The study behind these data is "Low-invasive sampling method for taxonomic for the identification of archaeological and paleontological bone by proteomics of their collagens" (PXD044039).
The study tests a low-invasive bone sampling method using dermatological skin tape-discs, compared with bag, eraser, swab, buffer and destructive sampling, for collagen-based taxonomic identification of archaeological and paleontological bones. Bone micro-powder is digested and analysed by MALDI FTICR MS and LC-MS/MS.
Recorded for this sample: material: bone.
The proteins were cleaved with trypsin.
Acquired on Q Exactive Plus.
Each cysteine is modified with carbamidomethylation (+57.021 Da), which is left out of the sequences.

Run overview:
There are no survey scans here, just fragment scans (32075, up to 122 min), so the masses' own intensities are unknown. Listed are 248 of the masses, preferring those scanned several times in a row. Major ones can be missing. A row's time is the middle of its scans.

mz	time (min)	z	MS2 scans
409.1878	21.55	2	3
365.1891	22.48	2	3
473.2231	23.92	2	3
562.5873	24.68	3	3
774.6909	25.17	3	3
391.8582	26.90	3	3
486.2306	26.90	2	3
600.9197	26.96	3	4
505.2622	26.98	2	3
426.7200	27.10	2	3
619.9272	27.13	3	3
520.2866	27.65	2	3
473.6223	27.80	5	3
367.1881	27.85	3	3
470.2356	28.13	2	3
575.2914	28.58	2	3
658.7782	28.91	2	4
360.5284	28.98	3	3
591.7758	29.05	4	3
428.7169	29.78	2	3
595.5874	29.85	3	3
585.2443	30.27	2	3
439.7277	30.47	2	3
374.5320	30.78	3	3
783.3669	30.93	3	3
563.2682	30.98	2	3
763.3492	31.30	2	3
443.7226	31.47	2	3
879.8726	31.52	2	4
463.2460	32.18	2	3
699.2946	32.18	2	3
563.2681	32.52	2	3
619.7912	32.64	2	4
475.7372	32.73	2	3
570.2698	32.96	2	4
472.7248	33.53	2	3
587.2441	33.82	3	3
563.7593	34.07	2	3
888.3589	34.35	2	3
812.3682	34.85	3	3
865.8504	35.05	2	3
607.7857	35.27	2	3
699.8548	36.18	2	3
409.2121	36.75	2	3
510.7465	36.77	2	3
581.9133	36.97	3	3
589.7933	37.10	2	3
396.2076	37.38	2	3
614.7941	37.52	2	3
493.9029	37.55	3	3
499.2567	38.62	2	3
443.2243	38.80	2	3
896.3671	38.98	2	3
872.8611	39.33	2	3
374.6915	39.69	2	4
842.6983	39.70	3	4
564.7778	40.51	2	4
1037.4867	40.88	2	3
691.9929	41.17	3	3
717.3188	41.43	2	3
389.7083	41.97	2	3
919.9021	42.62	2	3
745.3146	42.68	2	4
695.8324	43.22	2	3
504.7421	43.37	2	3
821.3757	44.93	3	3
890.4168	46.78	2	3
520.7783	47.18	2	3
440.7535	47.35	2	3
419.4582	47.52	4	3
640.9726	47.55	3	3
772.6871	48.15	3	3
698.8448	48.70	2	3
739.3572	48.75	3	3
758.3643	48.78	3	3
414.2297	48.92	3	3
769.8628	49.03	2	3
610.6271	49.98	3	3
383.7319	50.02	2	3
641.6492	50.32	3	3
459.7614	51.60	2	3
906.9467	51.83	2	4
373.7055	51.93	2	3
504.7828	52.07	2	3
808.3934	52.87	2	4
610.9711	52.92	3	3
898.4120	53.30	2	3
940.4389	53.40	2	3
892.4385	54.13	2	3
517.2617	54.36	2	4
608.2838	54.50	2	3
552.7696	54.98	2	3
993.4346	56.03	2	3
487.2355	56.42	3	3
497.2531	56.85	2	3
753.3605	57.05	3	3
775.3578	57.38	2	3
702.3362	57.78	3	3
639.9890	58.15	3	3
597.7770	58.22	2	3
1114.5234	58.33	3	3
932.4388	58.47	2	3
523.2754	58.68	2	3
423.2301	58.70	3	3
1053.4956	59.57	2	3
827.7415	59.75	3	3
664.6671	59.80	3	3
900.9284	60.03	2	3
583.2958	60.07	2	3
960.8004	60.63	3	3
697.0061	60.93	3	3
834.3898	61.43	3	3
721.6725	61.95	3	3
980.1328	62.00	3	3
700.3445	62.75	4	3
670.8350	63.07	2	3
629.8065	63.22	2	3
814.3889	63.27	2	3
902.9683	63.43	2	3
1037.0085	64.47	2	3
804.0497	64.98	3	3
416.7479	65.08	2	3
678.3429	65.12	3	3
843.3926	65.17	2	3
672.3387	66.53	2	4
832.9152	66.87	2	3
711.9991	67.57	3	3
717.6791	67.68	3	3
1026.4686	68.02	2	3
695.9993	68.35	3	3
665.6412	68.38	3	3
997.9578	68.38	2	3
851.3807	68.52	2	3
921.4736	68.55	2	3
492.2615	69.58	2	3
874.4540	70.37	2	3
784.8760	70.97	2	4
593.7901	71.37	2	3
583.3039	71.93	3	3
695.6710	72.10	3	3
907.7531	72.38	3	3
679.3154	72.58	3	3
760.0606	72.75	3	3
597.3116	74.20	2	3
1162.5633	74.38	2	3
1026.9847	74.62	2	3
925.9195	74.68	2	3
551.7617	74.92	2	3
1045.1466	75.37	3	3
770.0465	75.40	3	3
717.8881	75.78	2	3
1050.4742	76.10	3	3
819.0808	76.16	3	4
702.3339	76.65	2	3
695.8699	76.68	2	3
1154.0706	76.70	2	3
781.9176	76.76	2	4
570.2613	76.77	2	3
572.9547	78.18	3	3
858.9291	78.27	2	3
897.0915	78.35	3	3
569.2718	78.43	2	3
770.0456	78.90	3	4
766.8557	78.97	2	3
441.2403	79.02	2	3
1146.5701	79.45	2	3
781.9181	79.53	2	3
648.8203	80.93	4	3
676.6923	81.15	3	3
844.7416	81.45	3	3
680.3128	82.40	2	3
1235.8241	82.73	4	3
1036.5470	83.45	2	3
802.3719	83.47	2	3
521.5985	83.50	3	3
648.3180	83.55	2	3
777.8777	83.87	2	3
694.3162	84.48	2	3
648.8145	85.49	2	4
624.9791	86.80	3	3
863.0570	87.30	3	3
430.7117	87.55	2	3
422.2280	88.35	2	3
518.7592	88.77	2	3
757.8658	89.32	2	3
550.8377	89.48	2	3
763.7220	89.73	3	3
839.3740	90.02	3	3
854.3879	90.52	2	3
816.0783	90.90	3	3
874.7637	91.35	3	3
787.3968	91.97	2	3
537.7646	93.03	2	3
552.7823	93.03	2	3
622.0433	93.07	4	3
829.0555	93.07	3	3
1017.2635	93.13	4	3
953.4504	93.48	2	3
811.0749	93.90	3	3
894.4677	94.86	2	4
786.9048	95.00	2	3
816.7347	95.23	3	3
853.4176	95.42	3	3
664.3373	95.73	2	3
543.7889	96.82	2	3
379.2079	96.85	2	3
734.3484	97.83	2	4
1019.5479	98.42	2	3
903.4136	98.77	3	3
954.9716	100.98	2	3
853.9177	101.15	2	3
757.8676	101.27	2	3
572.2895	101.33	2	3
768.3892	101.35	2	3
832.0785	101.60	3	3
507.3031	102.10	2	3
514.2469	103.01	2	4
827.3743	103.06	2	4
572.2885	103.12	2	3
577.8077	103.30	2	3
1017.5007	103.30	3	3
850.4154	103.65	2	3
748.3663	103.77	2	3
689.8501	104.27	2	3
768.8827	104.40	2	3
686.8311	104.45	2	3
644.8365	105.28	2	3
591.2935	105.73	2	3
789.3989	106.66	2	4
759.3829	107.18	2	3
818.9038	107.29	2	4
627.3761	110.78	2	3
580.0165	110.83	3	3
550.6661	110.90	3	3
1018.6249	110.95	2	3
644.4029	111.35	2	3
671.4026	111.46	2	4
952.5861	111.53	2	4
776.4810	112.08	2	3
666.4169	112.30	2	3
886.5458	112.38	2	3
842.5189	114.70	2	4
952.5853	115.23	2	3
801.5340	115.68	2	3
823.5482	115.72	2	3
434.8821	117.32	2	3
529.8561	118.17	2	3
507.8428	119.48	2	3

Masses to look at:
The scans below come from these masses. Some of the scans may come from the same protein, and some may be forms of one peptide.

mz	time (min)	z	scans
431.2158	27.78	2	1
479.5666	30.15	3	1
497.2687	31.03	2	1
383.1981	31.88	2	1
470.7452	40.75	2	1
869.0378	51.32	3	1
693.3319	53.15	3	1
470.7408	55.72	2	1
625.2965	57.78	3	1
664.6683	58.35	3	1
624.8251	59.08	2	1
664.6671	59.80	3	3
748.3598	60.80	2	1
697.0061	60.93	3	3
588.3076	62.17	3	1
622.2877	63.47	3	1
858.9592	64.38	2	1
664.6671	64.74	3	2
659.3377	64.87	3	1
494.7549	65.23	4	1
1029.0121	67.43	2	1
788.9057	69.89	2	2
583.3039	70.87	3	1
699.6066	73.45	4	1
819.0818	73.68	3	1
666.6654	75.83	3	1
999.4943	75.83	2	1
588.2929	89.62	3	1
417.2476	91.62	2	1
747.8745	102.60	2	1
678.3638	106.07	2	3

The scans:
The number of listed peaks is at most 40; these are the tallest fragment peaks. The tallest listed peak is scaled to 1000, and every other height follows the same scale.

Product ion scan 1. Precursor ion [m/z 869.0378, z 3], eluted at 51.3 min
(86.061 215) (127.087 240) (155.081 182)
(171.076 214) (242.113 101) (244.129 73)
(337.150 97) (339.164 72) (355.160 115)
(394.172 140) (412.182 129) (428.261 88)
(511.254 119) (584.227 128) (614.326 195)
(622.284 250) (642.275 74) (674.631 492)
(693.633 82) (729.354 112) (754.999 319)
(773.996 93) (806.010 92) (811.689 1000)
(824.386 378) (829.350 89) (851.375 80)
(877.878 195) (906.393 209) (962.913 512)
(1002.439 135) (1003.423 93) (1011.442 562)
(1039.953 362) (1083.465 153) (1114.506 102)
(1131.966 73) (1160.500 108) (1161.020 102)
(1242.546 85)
Assignment: GDP[Oxidation]GPSGPP[Oxidation]GPP[Oxidation]GEDGERGDDGEVGPR
How sure: 0.35
From: Collagen type V alpha 1 chain (COL5A1, A0AAA9TLZ9, Bos taurus), if the peptide is right
What each peak is: {"242.113": "int GPS", "339.164": "int PSGP", "355.160": "int P[Oxidation]GPS", "412.182": "int P[Oxidation]GPSG", "428.261": "y4", "584.227": "b7", "614.326": "y6", "622.284": "y12 2+", "729.354": "y7", "811.689": "y25 3+", "829.350": "y16 2+", "877.878": "y17 2+", "906.393": "y18 2+", "962.913": "y19 2+", "1002.439": "y20-H2O 2+", "1011.442": "y20 2+", "1039.953": "y21 2+", "1083.465": "y22 2+", "1160.500": "y24 2+"}

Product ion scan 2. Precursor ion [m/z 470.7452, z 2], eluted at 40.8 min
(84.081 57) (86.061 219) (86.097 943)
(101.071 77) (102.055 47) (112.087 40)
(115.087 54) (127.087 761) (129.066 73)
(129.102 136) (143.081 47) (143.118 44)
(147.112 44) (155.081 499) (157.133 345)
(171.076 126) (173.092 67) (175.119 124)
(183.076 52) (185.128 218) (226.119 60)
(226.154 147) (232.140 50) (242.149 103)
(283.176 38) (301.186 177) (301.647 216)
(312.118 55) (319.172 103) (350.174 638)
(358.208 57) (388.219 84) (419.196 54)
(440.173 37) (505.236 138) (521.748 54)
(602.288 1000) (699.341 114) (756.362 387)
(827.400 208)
Assignment: IAGPPGESGR
How sure: 0.50
Could also be: LAGPPGESGR (0.50)
These differ only by I and L, which have the same mass.
From: Collagen alpha-1(I) chain (COL1A1, P02453, Bos taurus)
What each peak is, taking the likeliest candidate: {"86.097": "Imm-L/I", "101.071": "int AG-CO", "102.055": "Imm-E", "112.087": "Imm-R-NH3", "127.087": "int GP-CO", "129.066": "int AG", "155.081": "int GP", "157.133": "a2", "175.119": "y1", "185.128": "b2", "226.119": "int AGP", "232.140": "y2", "242.149": "b3", "301.647": "y6 2+", "319.172": "y3", "350.174": "y7 2+", "505.236": "y5", "602.288": "y6", "699.341": "y7", "756.362": "y8", "827.400": "y9"}

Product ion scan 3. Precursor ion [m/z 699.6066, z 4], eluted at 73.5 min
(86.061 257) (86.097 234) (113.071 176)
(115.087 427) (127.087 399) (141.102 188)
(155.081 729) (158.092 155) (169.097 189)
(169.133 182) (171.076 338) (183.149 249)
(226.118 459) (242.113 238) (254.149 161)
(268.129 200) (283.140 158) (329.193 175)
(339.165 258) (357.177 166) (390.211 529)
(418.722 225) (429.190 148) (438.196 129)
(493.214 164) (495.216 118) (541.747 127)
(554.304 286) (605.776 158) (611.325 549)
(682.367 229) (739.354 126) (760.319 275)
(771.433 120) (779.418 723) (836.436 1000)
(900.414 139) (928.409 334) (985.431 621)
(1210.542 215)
Assignment: SGDRGETGPAGPAGPIGPVGARGPAGPQGPR at M+2
How sure: 0.90
From: Collagen alpha-1(I) chain (COL1A1, P02453, Bos taurus)
What each peak is: {"86.097": "Imm-L/I", "127.087": "int GP-CO", "141.102": "int PA-CO", "155.081": "int GP", "158.092": "y1-NH3", "169.097": "int PA", "226.118": "int PQ", "254.149": "int GPV", "283.140": "int GPQ", "329.193": "y3", "390.211": "y8 2+", "418.722": "y9 2+", "429.190": "b9 2+", "541.747": "b12 2+", "554.304": "y5", "605.776": "b14 2+", "611.325": "y6", "682.367": "y7", "739.354": "b17 2+", "760.319": "b8", "779.418": "y8", "836.436": "y9", "900.414": "a10", "928.409": "b10", "985.431": "b11", "1210.542": "b14"}

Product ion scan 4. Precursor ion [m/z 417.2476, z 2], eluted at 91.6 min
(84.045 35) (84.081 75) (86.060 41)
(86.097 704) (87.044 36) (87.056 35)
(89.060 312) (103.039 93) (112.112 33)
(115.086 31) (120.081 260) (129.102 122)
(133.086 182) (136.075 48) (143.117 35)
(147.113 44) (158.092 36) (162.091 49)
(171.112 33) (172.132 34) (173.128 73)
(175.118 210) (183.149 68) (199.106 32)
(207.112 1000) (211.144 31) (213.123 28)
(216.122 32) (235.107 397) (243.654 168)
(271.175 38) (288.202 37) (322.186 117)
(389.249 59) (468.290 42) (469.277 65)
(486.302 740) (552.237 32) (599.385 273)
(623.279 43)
Assignment: SFLPTLR
How sure: 0.99
From: Biglycan (BGN, P21809, Bos taurus)
What each peak is: {"86.097": "Imm-L/I", "120.081": "Imm-F", "158.092": "y1-NH3", "171.112": "int PT-CO", "175.118": "y1", "183.149": "int LP-CO", "199.106": "int PT", "207.112": "a2", "211.144": "int LP", "235.107": "b2", "243.654": "y4 2+", "271.175": "y2-NH3", "288.202": "y2", "389.249": "y3", "468.290": "y4-H2O", "469.277": "y4-NH3", "486.302": "y4", "599.385": "y5"}

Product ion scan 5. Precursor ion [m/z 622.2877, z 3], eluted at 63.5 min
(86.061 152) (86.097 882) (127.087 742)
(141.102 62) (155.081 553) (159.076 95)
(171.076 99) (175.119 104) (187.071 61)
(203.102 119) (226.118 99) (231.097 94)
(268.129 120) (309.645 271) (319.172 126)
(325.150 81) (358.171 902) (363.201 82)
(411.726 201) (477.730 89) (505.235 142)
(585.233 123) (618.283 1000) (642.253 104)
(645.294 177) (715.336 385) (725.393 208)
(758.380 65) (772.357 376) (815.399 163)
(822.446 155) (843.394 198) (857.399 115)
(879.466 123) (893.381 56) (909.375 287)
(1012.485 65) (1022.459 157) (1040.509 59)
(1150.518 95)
Assignment: GPP[Oxidation]GP[Oxidation]M[Oxidation]GPP[Oxidation]GLAGPP[Oxidation]GESGR
How sure: 0.60
From: Collagen alpha-1(I) chain (COL1A1, P02453, Bos taurus), if the peptide is right
What each peak is: {"86.097": "Imm-L/I", "127.087": "a2", "155.081": "b2", "159.076": "int GE-CO", "171.076": "int P[Oxidation]G", "175.119": "y1", "187.071": "int GE", "226.118": "int AGP", "268.129": "b3", "309.645": "y6 2+", "319.172": "y3", "325.150": "b4", "358.171": "y7 2+", "505.235": "y5", "585.233": "b6", "618.283": "y6", "642.253": "b7", "715.336": "y7", "772.357": "y8", "843.394": "y9", "909.375": "b10", "1022.459": "b11", "1150.518": "b13"}

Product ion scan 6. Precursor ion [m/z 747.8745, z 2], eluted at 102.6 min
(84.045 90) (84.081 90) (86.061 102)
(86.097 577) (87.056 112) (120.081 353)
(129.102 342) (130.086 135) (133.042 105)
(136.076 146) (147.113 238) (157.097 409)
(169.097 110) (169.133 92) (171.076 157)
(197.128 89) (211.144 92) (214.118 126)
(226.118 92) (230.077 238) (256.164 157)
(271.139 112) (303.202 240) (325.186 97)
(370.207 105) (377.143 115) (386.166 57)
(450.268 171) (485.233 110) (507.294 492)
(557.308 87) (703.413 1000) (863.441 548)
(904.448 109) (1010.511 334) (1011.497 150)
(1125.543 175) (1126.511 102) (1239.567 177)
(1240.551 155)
Assignment: VGVNDFCPVGFGVK
How sure: 0.99
From: Biglycan (BGN, P21809, Bos taurus)
What each peak is: {"84.081": "Imm-K-NH3", "87.056": "Imm-N", "120.081": "Imm-F", "129.102": "a2", "130.086": "y1-NH3", "133.042": "Imm-C(cam)", "147.113": "y1", "157.097": "b2", "169.133": "int PV-CO", "197.128": "int PV", "214.118": "int VN", "230.077": "int ND", "256.164": "b3", "271.139": "int GVN", "303.202": "y3", "370.207": "b4", "377.143": "int NDF", "386.166": "int GVND", "450.268": "y4", "485.233": "b5", "507.294": "y5", "557.308": "int PVGFGV", "703.413": "y7", "863.441": "y8", "1010.511": "y9", "1125.543": "y10", "1239.567": "y11"}

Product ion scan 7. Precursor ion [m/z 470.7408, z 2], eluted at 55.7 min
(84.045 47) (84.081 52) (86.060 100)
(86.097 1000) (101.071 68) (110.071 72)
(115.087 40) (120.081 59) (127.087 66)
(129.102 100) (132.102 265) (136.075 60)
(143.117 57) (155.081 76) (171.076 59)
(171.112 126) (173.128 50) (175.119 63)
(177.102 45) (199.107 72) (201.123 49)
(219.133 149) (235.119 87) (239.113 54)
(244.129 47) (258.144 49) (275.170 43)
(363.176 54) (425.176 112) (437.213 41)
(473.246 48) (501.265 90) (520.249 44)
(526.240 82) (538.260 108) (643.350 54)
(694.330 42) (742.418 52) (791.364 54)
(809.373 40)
Assignment: IGEHTPSSL
How sure: 0.99
From: Fructose-bisphosphate aldolase (ALDOA, A0A3Q2L254, Equus caballus)
What each peak is: {"84.045": "Imm-E-H2O", "86.097": "Imm-L/I", "110.071": "Imm-H", "132.102": "y1", "143.117": "a2", "171.112": "b2", "199.107": "int TP", "201.123": "y2-H2O", "219.133": "y2", "239.113": "int HT", "425.176": "int GEHT", "437.213": "b4", "520.249": "b5-H2O", "538.260": "b5", "791.364": "b8-H2O", "809.373": "b8"}

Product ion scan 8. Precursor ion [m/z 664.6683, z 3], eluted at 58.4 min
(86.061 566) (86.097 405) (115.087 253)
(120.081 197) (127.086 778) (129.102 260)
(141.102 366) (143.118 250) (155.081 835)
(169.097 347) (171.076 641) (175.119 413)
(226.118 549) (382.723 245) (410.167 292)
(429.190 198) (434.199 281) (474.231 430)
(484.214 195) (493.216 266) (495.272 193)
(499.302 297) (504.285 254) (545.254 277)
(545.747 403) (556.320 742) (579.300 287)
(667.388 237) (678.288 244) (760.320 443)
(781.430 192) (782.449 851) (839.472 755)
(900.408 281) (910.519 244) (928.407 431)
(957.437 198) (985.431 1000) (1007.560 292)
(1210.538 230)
Assignment: SGDRGETGPAGPAGP[Oxidation]IGPVGAR
How sure: 0.40
From: Collagen alpha-1(I) chain (COL1A1, P02453, Bos taurus), if the peptide is right
What each peak is: {"86.097": "Imm-L/I", "127.086": "int GP-CO", "141.102": "int PA-CO", "155.081": "int GP", "169.097": "int PA", "171.076": "int GP[Oxidation]", "175.119": "y1", "226.118": "int GPA", "429.190": "b9 2+", "484.214": "b11-H2O 2+", "493.216": "b11 2+", "499.302": "y5", "504.285": "y11 2+", "556.320": "y6", "760.320": "b8", "782.449": "y8", "839.472": "y9", "928.407": "b10", "957.437": "a11", "985.431": "b11", "1007.560": "y11", "1210.538": "b14"}

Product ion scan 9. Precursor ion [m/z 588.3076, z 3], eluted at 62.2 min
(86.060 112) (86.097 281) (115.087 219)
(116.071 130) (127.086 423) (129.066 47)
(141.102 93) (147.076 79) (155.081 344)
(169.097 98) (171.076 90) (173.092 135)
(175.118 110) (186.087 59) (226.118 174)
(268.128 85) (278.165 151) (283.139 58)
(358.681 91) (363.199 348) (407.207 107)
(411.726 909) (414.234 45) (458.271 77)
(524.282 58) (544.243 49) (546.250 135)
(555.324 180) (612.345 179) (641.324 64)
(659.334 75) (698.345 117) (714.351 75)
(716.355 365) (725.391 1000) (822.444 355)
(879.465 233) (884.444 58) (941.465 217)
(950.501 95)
Assignment: GLKGDQGDLGPP[Oxidation]GPP[Oxidation]GLR
How sure: 0.40
From: Scavenger receptor class A member 5 (SCARA5, A0A093H7M1, Struthio camelus), if the peptide is right
What each peak is: {"86.097": "Imm-L/I", "127.086": "int GP-CO", "141.102": "b3-H2O 2+", "155.081": "int GP", "171.076": "int P[Oxidation]G", "175.118": "y1", "186.087": "int QG", "268.128": "int GPP[Oxidation]", "278.165": "y5 2+", "363.199": "y7 2+", "411.726": "y8 2+", "414.234": "int LKGD", "458.271": "y4", "555.324": "y5", "612.345": "y6", "725.391": "y7", "822.444": "y8", "879.465": "y9", "884.444": "b9", "941.465": "b10"}

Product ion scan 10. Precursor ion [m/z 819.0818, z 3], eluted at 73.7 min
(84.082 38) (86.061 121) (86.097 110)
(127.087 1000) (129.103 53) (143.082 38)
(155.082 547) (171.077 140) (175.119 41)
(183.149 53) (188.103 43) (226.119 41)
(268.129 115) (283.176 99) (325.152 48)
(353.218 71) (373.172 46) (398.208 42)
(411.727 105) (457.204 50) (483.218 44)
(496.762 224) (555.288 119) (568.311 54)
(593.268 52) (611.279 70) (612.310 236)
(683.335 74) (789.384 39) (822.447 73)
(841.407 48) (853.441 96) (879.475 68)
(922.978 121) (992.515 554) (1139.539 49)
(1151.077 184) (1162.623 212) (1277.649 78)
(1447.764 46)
Assignment: unidentified

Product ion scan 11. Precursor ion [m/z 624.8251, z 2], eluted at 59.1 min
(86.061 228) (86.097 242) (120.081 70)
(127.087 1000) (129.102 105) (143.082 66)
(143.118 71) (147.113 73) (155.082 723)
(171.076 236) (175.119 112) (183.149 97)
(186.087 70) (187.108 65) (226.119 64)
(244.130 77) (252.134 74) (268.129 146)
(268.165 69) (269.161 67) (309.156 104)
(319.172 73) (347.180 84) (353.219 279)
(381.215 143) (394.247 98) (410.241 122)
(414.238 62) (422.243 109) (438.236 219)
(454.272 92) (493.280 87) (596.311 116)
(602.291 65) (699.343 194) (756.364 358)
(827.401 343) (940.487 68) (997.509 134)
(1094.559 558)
Assignment: GPPGIAGPPGESGR
How sure: 0.45
Could also be: GPPGLAGPPGESGR (0.45)
These differ only by I and L, which have the same mass.
From: Collagen alpha-1(I) chain (COL1A1, P02453, Bos taurus)
What each peak is, taking the likeliest candidate: {"86.097": "Imm-L/I", "127.087": "a2", "155.082": "b2", "175.119": "y1", "226.119": "int AGP", "252.134": "b3", "268.165": "int PGI", "309.156": "b4", "319.172": "y3", "394.247": "a5", "422.243": "b5", "493.280": "b6", "596.311": "y13 2+", "602.291": "y6", "699.343": "y7", "756.364": "y8", "827.401": "y9", "940.487": "y10", "997.509": "y11", "1094.559": "y12"}

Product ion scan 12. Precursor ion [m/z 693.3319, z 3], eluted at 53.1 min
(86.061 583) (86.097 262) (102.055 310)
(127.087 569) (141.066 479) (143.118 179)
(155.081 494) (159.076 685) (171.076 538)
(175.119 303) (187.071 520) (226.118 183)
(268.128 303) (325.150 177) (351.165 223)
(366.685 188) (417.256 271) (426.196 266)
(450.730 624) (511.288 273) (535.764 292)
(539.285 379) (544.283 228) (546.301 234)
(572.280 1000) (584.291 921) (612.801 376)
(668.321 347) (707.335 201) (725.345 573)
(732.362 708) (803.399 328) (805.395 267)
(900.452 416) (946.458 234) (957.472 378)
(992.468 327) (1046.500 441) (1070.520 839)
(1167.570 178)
Assignment: unknown

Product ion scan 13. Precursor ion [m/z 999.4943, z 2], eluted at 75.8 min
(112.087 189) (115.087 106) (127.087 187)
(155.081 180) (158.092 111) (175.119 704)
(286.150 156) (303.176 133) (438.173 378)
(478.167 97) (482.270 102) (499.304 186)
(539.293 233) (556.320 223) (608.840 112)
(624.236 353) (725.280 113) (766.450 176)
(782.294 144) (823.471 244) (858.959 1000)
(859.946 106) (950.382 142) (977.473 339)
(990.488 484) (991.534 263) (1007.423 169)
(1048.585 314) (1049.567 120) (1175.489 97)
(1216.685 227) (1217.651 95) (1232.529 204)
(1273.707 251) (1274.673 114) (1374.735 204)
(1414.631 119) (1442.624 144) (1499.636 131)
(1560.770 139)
Assignment: SGDRGETGPAGPAGPIGPVGAR and a sodium ion in place of a proton (+21.982 Da), position not fixed by the fragments
How sure: 0.90
From: Collagen alpha-1(I) chain (COL1A1, P02453, Bos taurus)
What each peak is: {"112.087": "Imm-R-NH3", "127.087": "int GP-CO", "155.081": "int GP", "158.092": "y1-NH3", "175.119": "y1", "286.150": "y3-NH3", "303.176": "y3", "438.173": "b4", "478.167": "b5-NH3", "482.270": "y5-NH3", "499.304": "y5", "539.293": "y6-NH3", "556.320": "y6", "608.840": "y14 2+", "624.236": "b6", "725.280": "b7", "766.450": "y8", "782.294": "b8", "823.471": "y9", "858.959": "y19 2+", "950.382": "b10", "990.488": "prec-H2O 2+", "1007.423": "b11", "1048.585": "y12", "1175.489": "b13", "1216.685": "y14", "1232.529": "b14", "1273.707": "y15", "1374.735": "y16"}

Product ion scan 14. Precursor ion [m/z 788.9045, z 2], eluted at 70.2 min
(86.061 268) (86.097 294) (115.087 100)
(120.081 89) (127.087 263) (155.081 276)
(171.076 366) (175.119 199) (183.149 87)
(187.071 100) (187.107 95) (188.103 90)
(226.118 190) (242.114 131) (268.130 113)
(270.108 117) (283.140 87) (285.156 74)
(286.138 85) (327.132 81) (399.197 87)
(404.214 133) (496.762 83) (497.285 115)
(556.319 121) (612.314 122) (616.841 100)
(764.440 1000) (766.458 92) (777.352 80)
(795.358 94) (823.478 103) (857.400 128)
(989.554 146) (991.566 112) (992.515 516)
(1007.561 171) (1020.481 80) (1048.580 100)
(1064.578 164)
Assignment: GETGPAGP[Oxidation]AGPIGPVGAR
How sure: 0.35
From: Collagen alpha-1(I) chain (COL1A1, P02453, Bos taurus), if the peptide is right
What each peak is: {"86.097": "Imm-L/I", "175.119": "y1", "187.071": "b2", "226.118": "int GPA", "242.114": "int AGP[Oxidation]", "270.108": "b3-H2O", "283.140": "int GPAG", "327.132": "b4-H2O", "556.319": "y6", "616.841": "y14 2+", "766.458": "y8", "823.478": "y9", "1007.561": "y11", "1064.578": "y12"}

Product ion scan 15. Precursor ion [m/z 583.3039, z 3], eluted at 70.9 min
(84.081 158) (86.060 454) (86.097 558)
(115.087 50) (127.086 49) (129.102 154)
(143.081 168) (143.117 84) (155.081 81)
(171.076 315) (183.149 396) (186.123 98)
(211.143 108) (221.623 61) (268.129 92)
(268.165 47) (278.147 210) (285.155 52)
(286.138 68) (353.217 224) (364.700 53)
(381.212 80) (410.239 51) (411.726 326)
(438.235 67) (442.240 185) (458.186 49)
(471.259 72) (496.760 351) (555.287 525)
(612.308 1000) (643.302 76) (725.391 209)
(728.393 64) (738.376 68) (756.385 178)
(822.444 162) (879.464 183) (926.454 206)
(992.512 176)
Assignment: no reliable match

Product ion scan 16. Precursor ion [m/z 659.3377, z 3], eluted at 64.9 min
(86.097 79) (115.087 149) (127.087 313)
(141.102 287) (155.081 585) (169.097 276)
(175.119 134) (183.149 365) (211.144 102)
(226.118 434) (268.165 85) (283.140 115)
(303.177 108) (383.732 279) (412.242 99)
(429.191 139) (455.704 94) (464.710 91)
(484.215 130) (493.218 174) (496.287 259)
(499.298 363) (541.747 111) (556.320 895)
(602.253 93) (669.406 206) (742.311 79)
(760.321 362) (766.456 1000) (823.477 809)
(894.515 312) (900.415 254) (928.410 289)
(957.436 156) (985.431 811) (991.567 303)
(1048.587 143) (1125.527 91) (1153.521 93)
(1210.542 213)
Against scan 13, the neutral mass is about 21.98 Da lighter. The peaks in common include scan 13's y1, y3, y5, y6, y8, y9 and y12. Moved by the same mass: scan 13's b6 to 602.253, b8 to 760.321, b10 to 928.410, b11 to 985.431, b13 to 1153.521.
Assignment: SGDRGETGPAGPAGPIGPVGAR
How sure: 0.99
From: Collagen alpha-1(I) chain (COL1A1, P02453, Bos taurus)
What each peak is: {"86.097": "Imm-L/I", "127.087": "int GP-CO", "141.102": "int PA-CO", "155.081": "int GP", "169.097": "int PA", "175.119": "y1", "183.149": "int PI-CO", "211.144": "int PI", "226.118": "int GPA", "268.165": "int GPI", "283.140": "int GPAG", "303.177": "y3", "383.732": "y8 2+", "412.242": "y9 2+", "429.191": "b9 2+", "455.704": "b10-H2O 2+", "464.710": "b10 2+", "484.215": "b11-H2O 2+", "493.218": "b11 2+", "496.287": "y11 2+", "499.298": "y5", "541.747": "b12 2+", "556.320": "y6", "602.253": "b6", "669.406": "y7", "742.311": "b8-H2O", "760.321": "b8", "766.456": "y8", "823.477": "y9", "894.515": "y10", "900.415": "a10", "928.410": "b10", "957.436": "a11", "985.431": "b11", "991.567": "y11", "1048.587": "y12", "1125.527": "a13", "1153.521": "b13", "1210.542": "b14"}

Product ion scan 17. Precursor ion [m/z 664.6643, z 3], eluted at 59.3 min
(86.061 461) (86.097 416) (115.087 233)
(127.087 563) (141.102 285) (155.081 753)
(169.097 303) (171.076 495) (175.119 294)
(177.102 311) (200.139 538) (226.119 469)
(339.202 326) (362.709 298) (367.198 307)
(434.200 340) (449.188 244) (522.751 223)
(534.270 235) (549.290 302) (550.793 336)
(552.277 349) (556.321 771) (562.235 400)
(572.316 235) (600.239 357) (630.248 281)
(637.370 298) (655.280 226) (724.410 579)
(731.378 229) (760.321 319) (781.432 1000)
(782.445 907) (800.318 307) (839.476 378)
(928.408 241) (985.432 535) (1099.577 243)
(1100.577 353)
Assignment: SGDRGETGPAGPAGP[Oxidation]IGPVGAR
How sure: 0.25
Could also be: SGDRGETGPAGPAGPIGP[Oxidation]VGAR (0.10)
The peaks do not settle the modification site.
From: Collagen alpha-1(I) chain (COL1A1, P02453, Bos taurus), if the peptide is right
What each peak is, taking the likeliest candidate: {"86.097": "Imm-L/I", "175.119": "y1", "226.119": "int GPA", "556.321": "y6", "760.321": "b8", "782.445": "y8", "839.476": "y9", "928.408": "b10", "985.432": "b11"}

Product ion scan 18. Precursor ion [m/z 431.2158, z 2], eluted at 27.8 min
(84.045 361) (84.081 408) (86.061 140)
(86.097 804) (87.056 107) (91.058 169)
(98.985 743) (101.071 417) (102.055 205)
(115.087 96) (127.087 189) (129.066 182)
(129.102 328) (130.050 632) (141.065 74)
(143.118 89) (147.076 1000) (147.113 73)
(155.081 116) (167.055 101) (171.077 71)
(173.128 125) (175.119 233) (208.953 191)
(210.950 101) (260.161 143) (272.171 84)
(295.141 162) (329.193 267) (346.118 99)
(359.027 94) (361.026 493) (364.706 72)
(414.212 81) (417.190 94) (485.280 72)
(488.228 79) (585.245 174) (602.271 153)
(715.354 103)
Assignment: KQCANLQ
How sure: 0.95
From: Keratin, type II cytoskeletal 6A (KRT6A, P02538, Homo sapiens) (or a close relative), a common contaminant
What each peak is: {"84.045": "Imm-Q-NH3", "84.081": "Imm-K-NH3", "86.097": "Imm-L/I", "87.056": "Imm-N", "101.071": "Imm-Q", "129.066": "y1-H2O", "130.050": "y1-NH3", "147.076": "y1", "260.161": "y2", "346.118": "int CAN", "417.190": "b3", "488.228": "b4", "585.245": "b5-NH3", "602.271": "b5", "715.354": "b6"}

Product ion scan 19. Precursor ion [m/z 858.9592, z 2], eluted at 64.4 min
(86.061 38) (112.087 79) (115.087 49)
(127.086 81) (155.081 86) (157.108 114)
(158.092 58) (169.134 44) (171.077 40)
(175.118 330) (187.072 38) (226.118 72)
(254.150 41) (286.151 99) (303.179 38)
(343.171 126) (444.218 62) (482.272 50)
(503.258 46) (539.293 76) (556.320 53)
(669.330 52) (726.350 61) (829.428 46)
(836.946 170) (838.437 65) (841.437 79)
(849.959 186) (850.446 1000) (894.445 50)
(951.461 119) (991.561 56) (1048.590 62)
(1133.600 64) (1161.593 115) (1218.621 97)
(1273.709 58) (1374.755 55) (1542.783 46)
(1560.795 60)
Against scan 16, the neutral mass is about 259.09 Da lighter. Shared peaks include that scan's y1, y3, y6, y11 and y12. Moved by the same mass: scan 16's b6 to 343.171 (b3 here), b10 to 669.330 (b7 here), b11 to 726.350 (b8 here), b13 to 894.445 (b10 here), b14 to 951.461 (b11 here).
Assignment: RGETGPAGPAGPIGPVGAR
How sure: 0.99
From: Collagen alpha-1(I) chain (COL1A1, P02453, Bos taurus)
What each peak is: {"112.087": "Imm-R-NH3", "127.086": "int GP-CO", "155.081": "int GP", "157.108": "y1-H2O", "158.092": "y1-NH3", "175.118": "y1", "187.072": "int GE", "226.118": "int GPA", "254.150": "int GPV", "286.151": "y3-NH3", "303.179": "y3", "343.171": "b3", "444.218": "b4", "482.272": "y5-NH3", "539.293": "y6-NH3", "556.320": "y6", "669.330": "b7", "726.350": "b8", "849.959": "prec-H2O 2+", "850.446": "prec-NH3 2+", "894.445": "b10", "951.461": "b11", "991.561": "y11", "1048.590": "y12", "1133.600": "a13", "1161.593": "b13", "1218.621": "b14", "1273.709": "y15", "1374.755": "y16", "1542.783": "b18", "1560.795": "y18"}

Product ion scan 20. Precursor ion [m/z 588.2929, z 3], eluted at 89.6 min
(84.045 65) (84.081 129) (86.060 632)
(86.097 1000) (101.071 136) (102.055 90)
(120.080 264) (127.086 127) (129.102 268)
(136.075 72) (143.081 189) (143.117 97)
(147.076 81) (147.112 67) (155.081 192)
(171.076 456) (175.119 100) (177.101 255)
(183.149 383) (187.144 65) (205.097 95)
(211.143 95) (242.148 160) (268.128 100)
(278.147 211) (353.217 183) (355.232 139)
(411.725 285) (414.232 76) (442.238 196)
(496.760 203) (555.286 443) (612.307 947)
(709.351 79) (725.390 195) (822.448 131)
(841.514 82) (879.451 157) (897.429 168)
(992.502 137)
Assignment: unassigned

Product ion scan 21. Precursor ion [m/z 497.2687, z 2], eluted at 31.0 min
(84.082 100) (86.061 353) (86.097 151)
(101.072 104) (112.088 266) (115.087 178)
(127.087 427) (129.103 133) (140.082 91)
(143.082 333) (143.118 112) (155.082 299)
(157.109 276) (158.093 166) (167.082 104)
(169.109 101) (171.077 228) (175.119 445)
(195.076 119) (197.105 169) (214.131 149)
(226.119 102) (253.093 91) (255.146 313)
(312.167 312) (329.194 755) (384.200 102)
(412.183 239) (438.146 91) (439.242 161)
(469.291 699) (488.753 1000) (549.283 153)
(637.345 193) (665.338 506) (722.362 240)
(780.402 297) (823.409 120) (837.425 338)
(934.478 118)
Assignment: RGPAGPEGPR
How sure: 0.55
Could also be: RGPAGEPGPR (0.15)
The order of two neighbouring residues is in doubt.
What each peak is, taking the likeliest candidate: {"112.088": "Imm-R-NH3", "127.087": "int GP-CO", "155.082": "int GP", "157.109": "y1-H2O", "158.093": "y1-NH3", "175.119": "y1", "197.105": "b2-NH3", "214.131": "b2", "226.119": "int GPA", "255.146": "y2-NH3", "312.167": "y3-NH3", "329.194": "y3", "439.242": "b5", "488.753": "prec-NH3 2+", "637.345": "a7", "665.338": "b7", "722.362": "b8", "780.402": "y8", "837.425": "y9"}

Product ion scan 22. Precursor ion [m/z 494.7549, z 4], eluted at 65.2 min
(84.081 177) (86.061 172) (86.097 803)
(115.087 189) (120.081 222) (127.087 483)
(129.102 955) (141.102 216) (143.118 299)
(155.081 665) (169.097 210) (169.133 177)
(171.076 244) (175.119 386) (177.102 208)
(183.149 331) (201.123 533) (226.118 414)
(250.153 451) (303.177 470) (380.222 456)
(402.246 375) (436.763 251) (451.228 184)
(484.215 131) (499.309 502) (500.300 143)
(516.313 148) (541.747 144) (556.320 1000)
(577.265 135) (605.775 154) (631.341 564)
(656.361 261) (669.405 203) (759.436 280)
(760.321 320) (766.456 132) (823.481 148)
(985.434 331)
The same neutral mass as scan 16, in a different charge state and at about the same time. The peaks in common include scan 16's b11, b12 2+, y1, y3, y6, y7, y8 and y9.
Assignment: SGDRGETGPAGPAGPIGPVGAR
How sure: 0.99
From: Collagen alpha-1(I) chain (COL1A1, P02453, Bos taurus)
What each peak is: {"86.097": "Imm-L/I", "175.119": "y1", "226.118": "int GPA", "250.153": "y5 2+", "303.177": "y3", "402.246": "y4", "451.228": "int PAGPAG", "484.215": "b11-H2O 2+", "541.747": "b12 2+", "556.320": "y6", "577.265": "b13 2+", "605.775": "b14 2+", "669.405": "y7", "760.321": "b8", "766.456": "y8", "823.481": "y9", "985.434": "b11"}

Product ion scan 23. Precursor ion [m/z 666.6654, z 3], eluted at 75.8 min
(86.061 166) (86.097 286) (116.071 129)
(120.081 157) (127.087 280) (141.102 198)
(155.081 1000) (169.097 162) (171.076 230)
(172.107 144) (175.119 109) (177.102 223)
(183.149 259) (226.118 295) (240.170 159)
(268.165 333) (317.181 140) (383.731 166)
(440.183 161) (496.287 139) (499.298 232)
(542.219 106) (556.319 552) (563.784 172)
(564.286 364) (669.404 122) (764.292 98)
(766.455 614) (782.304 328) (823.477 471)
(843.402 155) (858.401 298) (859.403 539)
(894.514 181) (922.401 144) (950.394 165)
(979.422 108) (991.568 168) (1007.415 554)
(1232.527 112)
Same neutral mass as scan 13, at another charge and at about the same time. Recurring here: that scan's b10, b11, b14, y1, y5, y6, y8 and y9.
Assignment: SGDRGETGPAGPAGPIGPVGAR plus a sodium ion in place of a proton (+21.982 Da), site not determined
How sure: 0.90
From: Collagen alpha-1(I) chain (COL1A1, P02453, Bos taurus)
What each peak is: {"86.097": "Imm-L/I", "127.087": "int GP-CO", "141.102": "int PA-CO", "155.081": "int GP", "169.097": "int PA", "175.119": "y1", "226.118": "int GPA", "268.165": "int GPI", "383.731": "y8 2+", "440.183": "b9 2+", "496.287": "y11 2+", "499.298": "y5", "556.319": "y6", "669.404": "y7", "764.292": "b8-H2O", "766.455": "y8", "782.304": "b8", "823.477": "y9", "894.514": "y10", "922.401": "a10", "950.394": "b10", "979.422": "a11", "991.568": "y11", "1007.415": "b11", "1232.527": "b14"}

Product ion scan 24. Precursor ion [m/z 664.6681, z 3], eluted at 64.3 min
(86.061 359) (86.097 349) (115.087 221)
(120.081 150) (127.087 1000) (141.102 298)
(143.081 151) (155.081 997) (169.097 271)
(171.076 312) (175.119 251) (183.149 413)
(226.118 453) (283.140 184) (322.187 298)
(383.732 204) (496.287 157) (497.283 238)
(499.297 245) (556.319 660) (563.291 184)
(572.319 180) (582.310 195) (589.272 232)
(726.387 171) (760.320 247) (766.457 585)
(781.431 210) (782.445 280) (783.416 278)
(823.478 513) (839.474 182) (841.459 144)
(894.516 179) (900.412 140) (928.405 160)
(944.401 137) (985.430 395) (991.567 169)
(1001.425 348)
Assignment: SGDRGETGP[Oxidation]AGPAGPIGPVGAR
How sure: 0.35
From: Collagen alpha-1(I) chain (COL1A1, P02453, Bos taurus), if the peptide is right
What each peak is: {"86.097": "Imm-L/I", "175.119": "y1", "226.118": "int AGP", "283.140": "int GPAG", "383.732": "y8 2+", "496.287": "y11 2+", "499.297": "y5", "556.319": "y6", "760.320": "b8", "766.457": "y8", "823.478": "y9", "894.516": "y10", "944.401": "b10", "991.567": "y11", "1001.425": "b11"}

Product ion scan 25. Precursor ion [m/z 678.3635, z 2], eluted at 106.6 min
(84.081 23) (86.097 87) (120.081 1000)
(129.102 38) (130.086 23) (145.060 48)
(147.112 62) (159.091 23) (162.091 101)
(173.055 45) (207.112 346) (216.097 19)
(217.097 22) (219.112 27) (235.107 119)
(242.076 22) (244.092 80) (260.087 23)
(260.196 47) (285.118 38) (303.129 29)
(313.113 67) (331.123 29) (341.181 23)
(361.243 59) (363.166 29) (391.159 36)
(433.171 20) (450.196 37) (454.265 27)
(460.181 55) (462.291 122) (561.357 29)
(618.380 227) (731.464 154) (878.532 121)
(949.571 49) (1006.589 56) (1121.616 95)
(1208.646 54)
Assignment: FSDGAFLGVTTLK
How sure: 0.99
From: Chondroadherin (CHAD, Q27972, Bos taurus)
What each peak is: {"84.081": "Imm-K-NH3", "86.097": "Imm-L/I", "120.081": "Imm-F", "129.102": "y1-H2O", "130.086": "y1-NH3", "145.060": "int DG-CO", "147.112": "y1", "173.055": "int DG", "207.112": "a2", "217.097": "b2-H2O", "219.112": "int AF", "235.107": "b2", "242.076": "int SDG-H2O", "244.092": "int DGA", "260.087": "int SDG", "260.196": "y2", "331.123": "int SDGA", "361.243": "y3", "391.159": "int DGAF", "460.181": "b5-H2O", "462.291": "y4", "561.357": "y5", "618.380": "y6", "731.464": "y7", "878.532": "y8", "949.571": "y9", "1006.589": "y10", "1121.616": "y11", "1208.646": "y12"}

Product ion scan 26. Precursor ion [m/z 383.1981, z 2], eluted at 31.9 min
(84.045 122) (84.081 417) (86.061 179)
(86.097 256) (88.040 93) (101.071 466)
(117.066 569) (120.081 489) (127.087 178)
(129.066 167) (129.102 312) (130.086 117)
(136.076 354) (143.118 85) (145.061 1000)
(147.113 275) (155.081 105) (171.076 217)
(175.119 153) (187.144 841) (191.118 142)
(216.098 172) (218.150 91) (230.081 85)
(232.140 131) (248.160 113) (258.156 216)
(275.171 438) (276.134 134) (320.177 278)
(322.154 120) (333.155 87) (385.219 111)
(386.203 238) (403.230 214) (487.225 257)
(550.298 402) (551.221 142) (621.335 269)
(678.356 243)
Assignment: SGAFQGAK
How sure: 0.99
From: Chondroadherin (CHAD, Q27972, Bos taurus)
What each peak is: {"84.045": "Imm-Q-NH3", "84.081": "Imm-K-NH3", "101.071": "Imm-Q", "117.066": "a2", "120.081": "Imm-F", "129.066": "int GA", "129.102": "y1-H2O", "130.086": "y1-NH3", "145.061": "b2", "147.113": "y1", "216.098": "b3", "218.150": "y2", "275.171": "y3", "276.134": "int FQ", "333.155": "int FQG", "385.219": "y4-H2O", "386.203": "y4-NH3", "403.230": "y4", "550.298": "y5", "621.335": "y6", "678.356": "y7"}

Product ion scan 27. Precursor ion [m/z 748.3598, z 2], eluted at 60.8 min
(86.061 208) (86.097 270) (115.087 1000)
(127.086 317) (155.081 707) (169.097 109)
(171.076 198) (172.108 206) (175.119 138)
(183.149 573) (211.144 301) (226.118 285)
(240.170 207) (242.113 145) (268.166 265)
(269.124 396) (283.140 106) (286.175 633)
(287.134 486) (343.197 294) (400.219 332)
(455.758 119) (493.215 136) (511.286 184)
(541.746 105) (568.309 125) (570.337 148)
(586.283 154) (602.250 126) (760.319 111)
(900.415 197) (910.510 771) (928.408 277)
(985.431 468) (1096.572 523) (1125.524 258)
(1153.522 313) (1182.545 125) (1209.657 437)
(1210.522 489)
Relative to scan 22, the neutral mass is about 480.29 Da lighter. Recurring here: scan 22's b8, b11 and b12 2+. Moved by the same mass: scan 22's y8 to 286.175 (y3 here), y9 to 343.197 (y4 here).
Assignment: SGDRGETGPAGPAGPIG
How sure: 0.90
From: Collagen alpha-1(I) chain (COL1A1, P02453, Bos taurus)
What each peak is: {"86.097": "Imm-L/I", "226.118": "int GPA", "268.166": "y3-H2O", "283.140": "int GPAG", "286.175": "y3", "343.197": "y4", "493.215": "b11 2+", "511.286": "y6", "541.746": "b12 2+", "568.309": "y7", "602.250": "b6", "760.319": "b8", "900.415": "a10", "928.408": "b10", "985.431": "b11", "1125.524": "a13", "1153.522": "b13"}

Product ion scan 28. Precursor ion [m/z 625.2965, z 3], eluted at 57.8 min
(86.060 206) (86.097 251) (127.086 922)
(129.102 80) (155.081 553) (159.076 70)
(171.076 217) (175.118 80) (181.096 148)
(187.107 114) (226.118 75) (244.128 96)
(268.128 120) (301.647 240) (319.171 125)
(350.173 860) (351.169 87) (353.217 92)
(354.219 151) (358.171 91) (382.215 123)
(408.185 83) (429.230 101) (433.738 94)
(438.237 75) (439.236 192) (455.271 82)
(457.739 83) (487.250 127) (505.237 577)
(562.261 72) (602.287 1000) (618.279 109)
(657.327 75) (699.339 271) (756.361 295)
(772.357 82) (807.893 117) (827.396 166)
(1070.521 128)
Assignment: GPP[Oxidation]GPMGPPGWAGPPGESGR
How sure: 0.25
Could also be: GPPGPMGPP[Oxidation]GWAGPPGESGR (0.10)
The peaks do not settle the modification site.
What each peak is, taking the likeliest candidate: {"127.086": "a2", "155.081": "b2", "171.076": "int P[Oxidation]G", "175.118": "y1", "226.118": "int AGP", "268.128": "b3", "301.647": "y6 2+", "319.171": "y3", "350.173": "y7 2+", "505.237": "y5", "602.287": "y6", "699.339": "y7", "756.361": "y8", "827.396": "y9"}

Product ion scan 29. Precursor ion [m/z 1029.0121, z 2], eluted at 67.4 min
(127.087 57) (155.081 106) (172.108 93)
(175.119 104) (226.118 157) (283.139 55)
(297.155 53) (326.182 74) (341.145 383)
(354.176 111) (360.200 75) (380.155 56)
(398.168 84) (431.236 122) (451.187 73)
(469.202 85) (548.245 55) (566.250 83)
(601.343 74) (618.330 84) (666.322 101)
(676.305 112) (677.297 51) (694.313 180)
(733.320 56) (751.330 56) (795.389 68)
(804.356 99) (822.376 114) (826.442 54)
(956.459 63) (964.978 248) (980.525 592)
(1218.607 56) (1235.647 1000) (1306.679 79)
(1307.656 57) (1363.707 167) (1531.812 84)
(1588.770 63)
Assignment: GAPGADGPAGAPGTPGPQGIAGQR
How sure: 0.99
From: Collagen alpha-1(I) chain (COL1A1, P02453, Bos taurus)
What each peak is: {"127.087": "int PG-CO", "155.081": "int PG", "175.119": "y1", "226.118": "b3", "283.139": "b4", "297.155": "int APGA", "326.182": "a5", "341.145": "int PGAD", "354.176": "b5", "360.200": "y3", "398.168": "int PGADG", "431.236": "y4", "451.187": "b6-H2O", "469.202": "b6", "601.343": "y6", "618.330": "y13 2+", "666.322": "a9", "676.305": "b9-H2O", "694.313": "b9", "733.320": "b10-H2O", "751.330": "b10", "804.356": "b11-H2O", "822.376": "b11", "826.442": "y8", "956.459": "y22-NH3 2+", "964.978": "y22 2+", "980.525": "y10", "1218.607": "y13-NH3", "1235.647": "y13", "1306.679": "y14", "1363.707": "y15", "1531.812": "y17"}

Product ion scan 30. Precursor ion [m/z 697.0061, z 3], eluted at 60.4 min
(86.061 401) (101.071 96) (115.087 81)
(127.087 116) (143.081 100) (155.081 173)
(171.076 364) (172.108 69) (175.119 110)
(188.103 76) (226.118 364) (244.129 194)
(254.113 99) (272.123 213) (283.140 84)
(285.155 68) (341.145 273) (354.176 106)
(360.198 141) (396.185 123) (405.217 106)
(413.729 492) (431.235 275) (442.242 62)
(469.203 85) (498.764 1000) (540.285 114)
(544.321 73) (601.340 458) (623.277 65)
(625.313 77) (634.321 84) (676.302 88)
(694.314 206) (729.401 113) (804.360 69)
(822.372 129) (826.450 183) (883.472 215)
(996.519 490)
Compared with scan 29, the neutral mass is about 31.99 Da heavier. Shared peaks include that scan's b6, b9, b11, y1, y3, y4, y6 and y8. Moved by the same mass, divided by the ion's charge: that scan's y13 2+ to 634.321.
Assignment: GAPGADGPAGAP[Oxidation]GTP[Oxidation]GPQGIAGQR
How sure: 0.70
From: Collagen alpha-1(I) chain (COL1A1, P02453, Bos taurus), if the peptide is right
What each peak is: {"101.071": "a2", "127.087": "int PG-CO", "143.081": "int P[Oxidation]G-CO", "155.081": "int PG", "171.076": "int P[Oxidation]G", "175.119": "y1", "226.118": "b3", "254.113": "int P[Oxidation]GT-H2O", "272.123": "int P[Oxidation]GT", "283.140": "b4", "341.145": "int PGAD", "354.176": "b5", "360.198": "y3", "396.185": "int P[Oxidation]GPQ", "405.217": "y8-NH3 2+", "413.729": "y8 2+", "431.235": "y4", "442.242": "y9 2+", "469.203": "b6", "498.764": "y10 2+", "540.285": "y11-H2O 2+", "544.321": "y5", "601.340": "y6", "623.277": "b8", "625.313": "y13-H2O 2+", "634.321": "y13 2+", "676.302": "b9-H2O", "694.314": "b9", "729.401": "y7", "804.360": "b11-H2O", "822.372": "b11", "826.450": "y8", "883.472": "y9", "996.519": "y10"}

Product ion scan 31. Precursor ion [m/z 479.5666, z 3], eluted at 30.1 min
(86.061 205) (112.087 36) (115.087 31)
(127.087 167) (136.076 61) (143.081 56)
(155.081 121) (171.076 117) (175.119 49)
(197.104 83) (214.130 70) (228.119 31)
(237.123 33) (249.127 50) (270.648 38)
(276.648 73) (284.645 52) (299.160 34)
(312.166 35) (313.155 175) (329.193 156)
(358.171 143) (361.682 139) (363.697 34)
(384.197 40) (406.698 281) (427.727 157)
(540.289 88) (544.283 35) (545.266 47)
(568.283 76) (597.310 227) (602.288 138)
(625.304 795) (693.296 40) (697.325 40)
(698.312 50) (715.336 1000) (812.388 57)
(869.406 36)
Assignment: GEQGVPGPP[Oxidation]GP[Oxidation]SGP[Oxidation]R
How sure: 0.40
From: Collagen type X alpha 1 chain (COL10A1, F6WCC9, Equus caballus), if the peptide is right
What each peak is: {"112.087": "Imm-R-NH3", "127.087": "int PG-CO", "136.076": "y2-NH3 2+", "143.081": "int P[Oxidation]G-CO", "155.081": "int PG", "171.076": "int P[Oxidation]G", "175.119": "y1", "358.171": "y7 2+", "406.698": "y8 2+", "545.266": "y5", "602.288": "y6", "697.325": "y7-H2O", "698.312": "y7-NH3", "715.336": "y7", "812.388": "y8", "869.406": "y9"}

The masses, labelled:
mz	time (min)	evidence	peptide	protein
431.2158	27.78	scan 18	KQCANLQ	KRT6A of Homo sapiens (or a close relative), a contaminant
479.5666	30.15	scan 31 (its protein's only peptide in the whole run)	GEQGVPGPP[Oxidation]GP[Oxidation]SGP[Oxidation]R (only a guess)	COL10A1, if the peptide is right (rests on one peptide)
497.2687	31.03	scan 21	RGPAGPEGPR (uncertain)	-
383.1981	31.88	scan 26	SGAFQGAK	CHAD
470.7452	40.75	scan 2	IAGPPGESGR (I or L uncertain)	COL1A1
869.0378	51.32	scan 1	GDP[Oxidation]GPSGPP[Oxidation]GPP[Oxidation]GEDGERGDDGEVGPR (only a guess)	COL5A1, if the peptide is right
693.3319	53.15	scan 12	unlabelled	-
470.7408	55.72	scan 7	IGEHTPSSL	ALDOA
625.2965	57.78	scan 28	GPP[Oxidation]GPMGPPGWAGPPGESGR (only a guess)	-
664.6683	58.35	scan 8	SGDRGETGPAGPAGP[Oxidation]IGPVGAR (only a guess)	COL1A1, if the peptide is right
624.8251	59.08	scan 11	GPPGIAGPPGESGR (I or L uncertain)	COL1A1
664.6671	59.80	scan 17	SGDRGETGPAGPAGP[Oxidation]IGPVGAR (only a guess)	COL1A1, if the peptide is right
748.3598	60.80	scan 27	SGDRGETGPAGPAGPIG	COL1A1
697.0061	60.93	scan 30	GAPGADGPAGAP[Oxidation]GTP[Oxidation]GPQGIAGQR (uncertain)	COL1A1, if the peptide is right
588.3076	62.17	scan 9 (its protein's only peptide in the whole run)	GLKGDQGDLGPP[Oxidation]GPP[Oxidation]GLR (only a guess)	SCARA5, if the peptide is right (rests on one peptide)
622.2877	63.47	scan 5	GPP[Oxidation]GP[Oxidation]M[Oxidation]GPP[Oxidation]GLAGPP[Oxidation]GESGR (uncertain)	COL1A1, if the peptide is right
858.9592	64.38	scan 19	RGETGPAGPAGPIGPVGAR	COL1A1
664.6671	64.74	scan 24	SGDRGETGP[Oxidation]AGPAGPIGPVGAR (only a guess)	COL1A1, if the peptide is right
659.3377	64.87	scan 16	SGDRGETGPAGPAGPIGPVGAR	COL1A1
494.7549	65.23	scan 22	SGDRGETGPAGPAGPIGPVGAR	COL1A1
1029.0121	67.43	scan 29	GAPGADGPAGAPGTPGPQGIAGQR	COL1A1
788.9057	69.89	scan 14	GETGPAGP[Oxidation]AGPIGPVGAR (only a guess)	COL1A1, if the peptide is right
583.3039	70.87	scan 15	unlabelled	-
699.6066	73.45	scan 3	SGDRGETGPAGPAGPIGPVGARGPAGPQGPR at M+2	COL1A1
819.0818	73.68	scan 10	unlabelled	-
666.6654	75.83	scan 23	SGDRGETGPAGPAGPIGPVGAR and a sodium ion in place of a proton (+21.982 Da), position not fixed by the fragments	COL1A1
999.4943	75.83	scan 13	SGDRGETGPAGPAGPIGPVGAR with a sodium ion in place of a proton (+21.982 Da); the site is not settled	COL1A1
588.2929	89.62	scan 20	unlabelled	-
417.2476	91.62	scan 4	SFLPTLR	BGN
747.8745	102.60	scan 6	VGVNDFCPVGFGVK	BGN
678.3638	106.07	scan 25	FSDGAFLGVTTLK	CHAD

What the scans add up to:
- Scans 2, 3, 11, 13, 16, 19, 22, 23, 27 and 29: 7 peptides of Collagen alpha-1(I) chain (COL1A1, P02453, Bos taurus). These scans cover residues 934-957, 1000-1013 and 1062-1092 of its 1463 residues. Scans 5, 8, 14, 17, 24 and 30 may belong here too.
- Scans 4 and 6: 2 peptides of Biglycan (BGN, P21809, Bos taurus). These scans cover residues 275-281 and 316-329 of its 369 residues.
- Scans 25 and 26: 2 peptides of Chondroadherin (CHAD, Q27972, Bos taurus). These scans cover residues 166-173 and 261-273 of its 361 residues.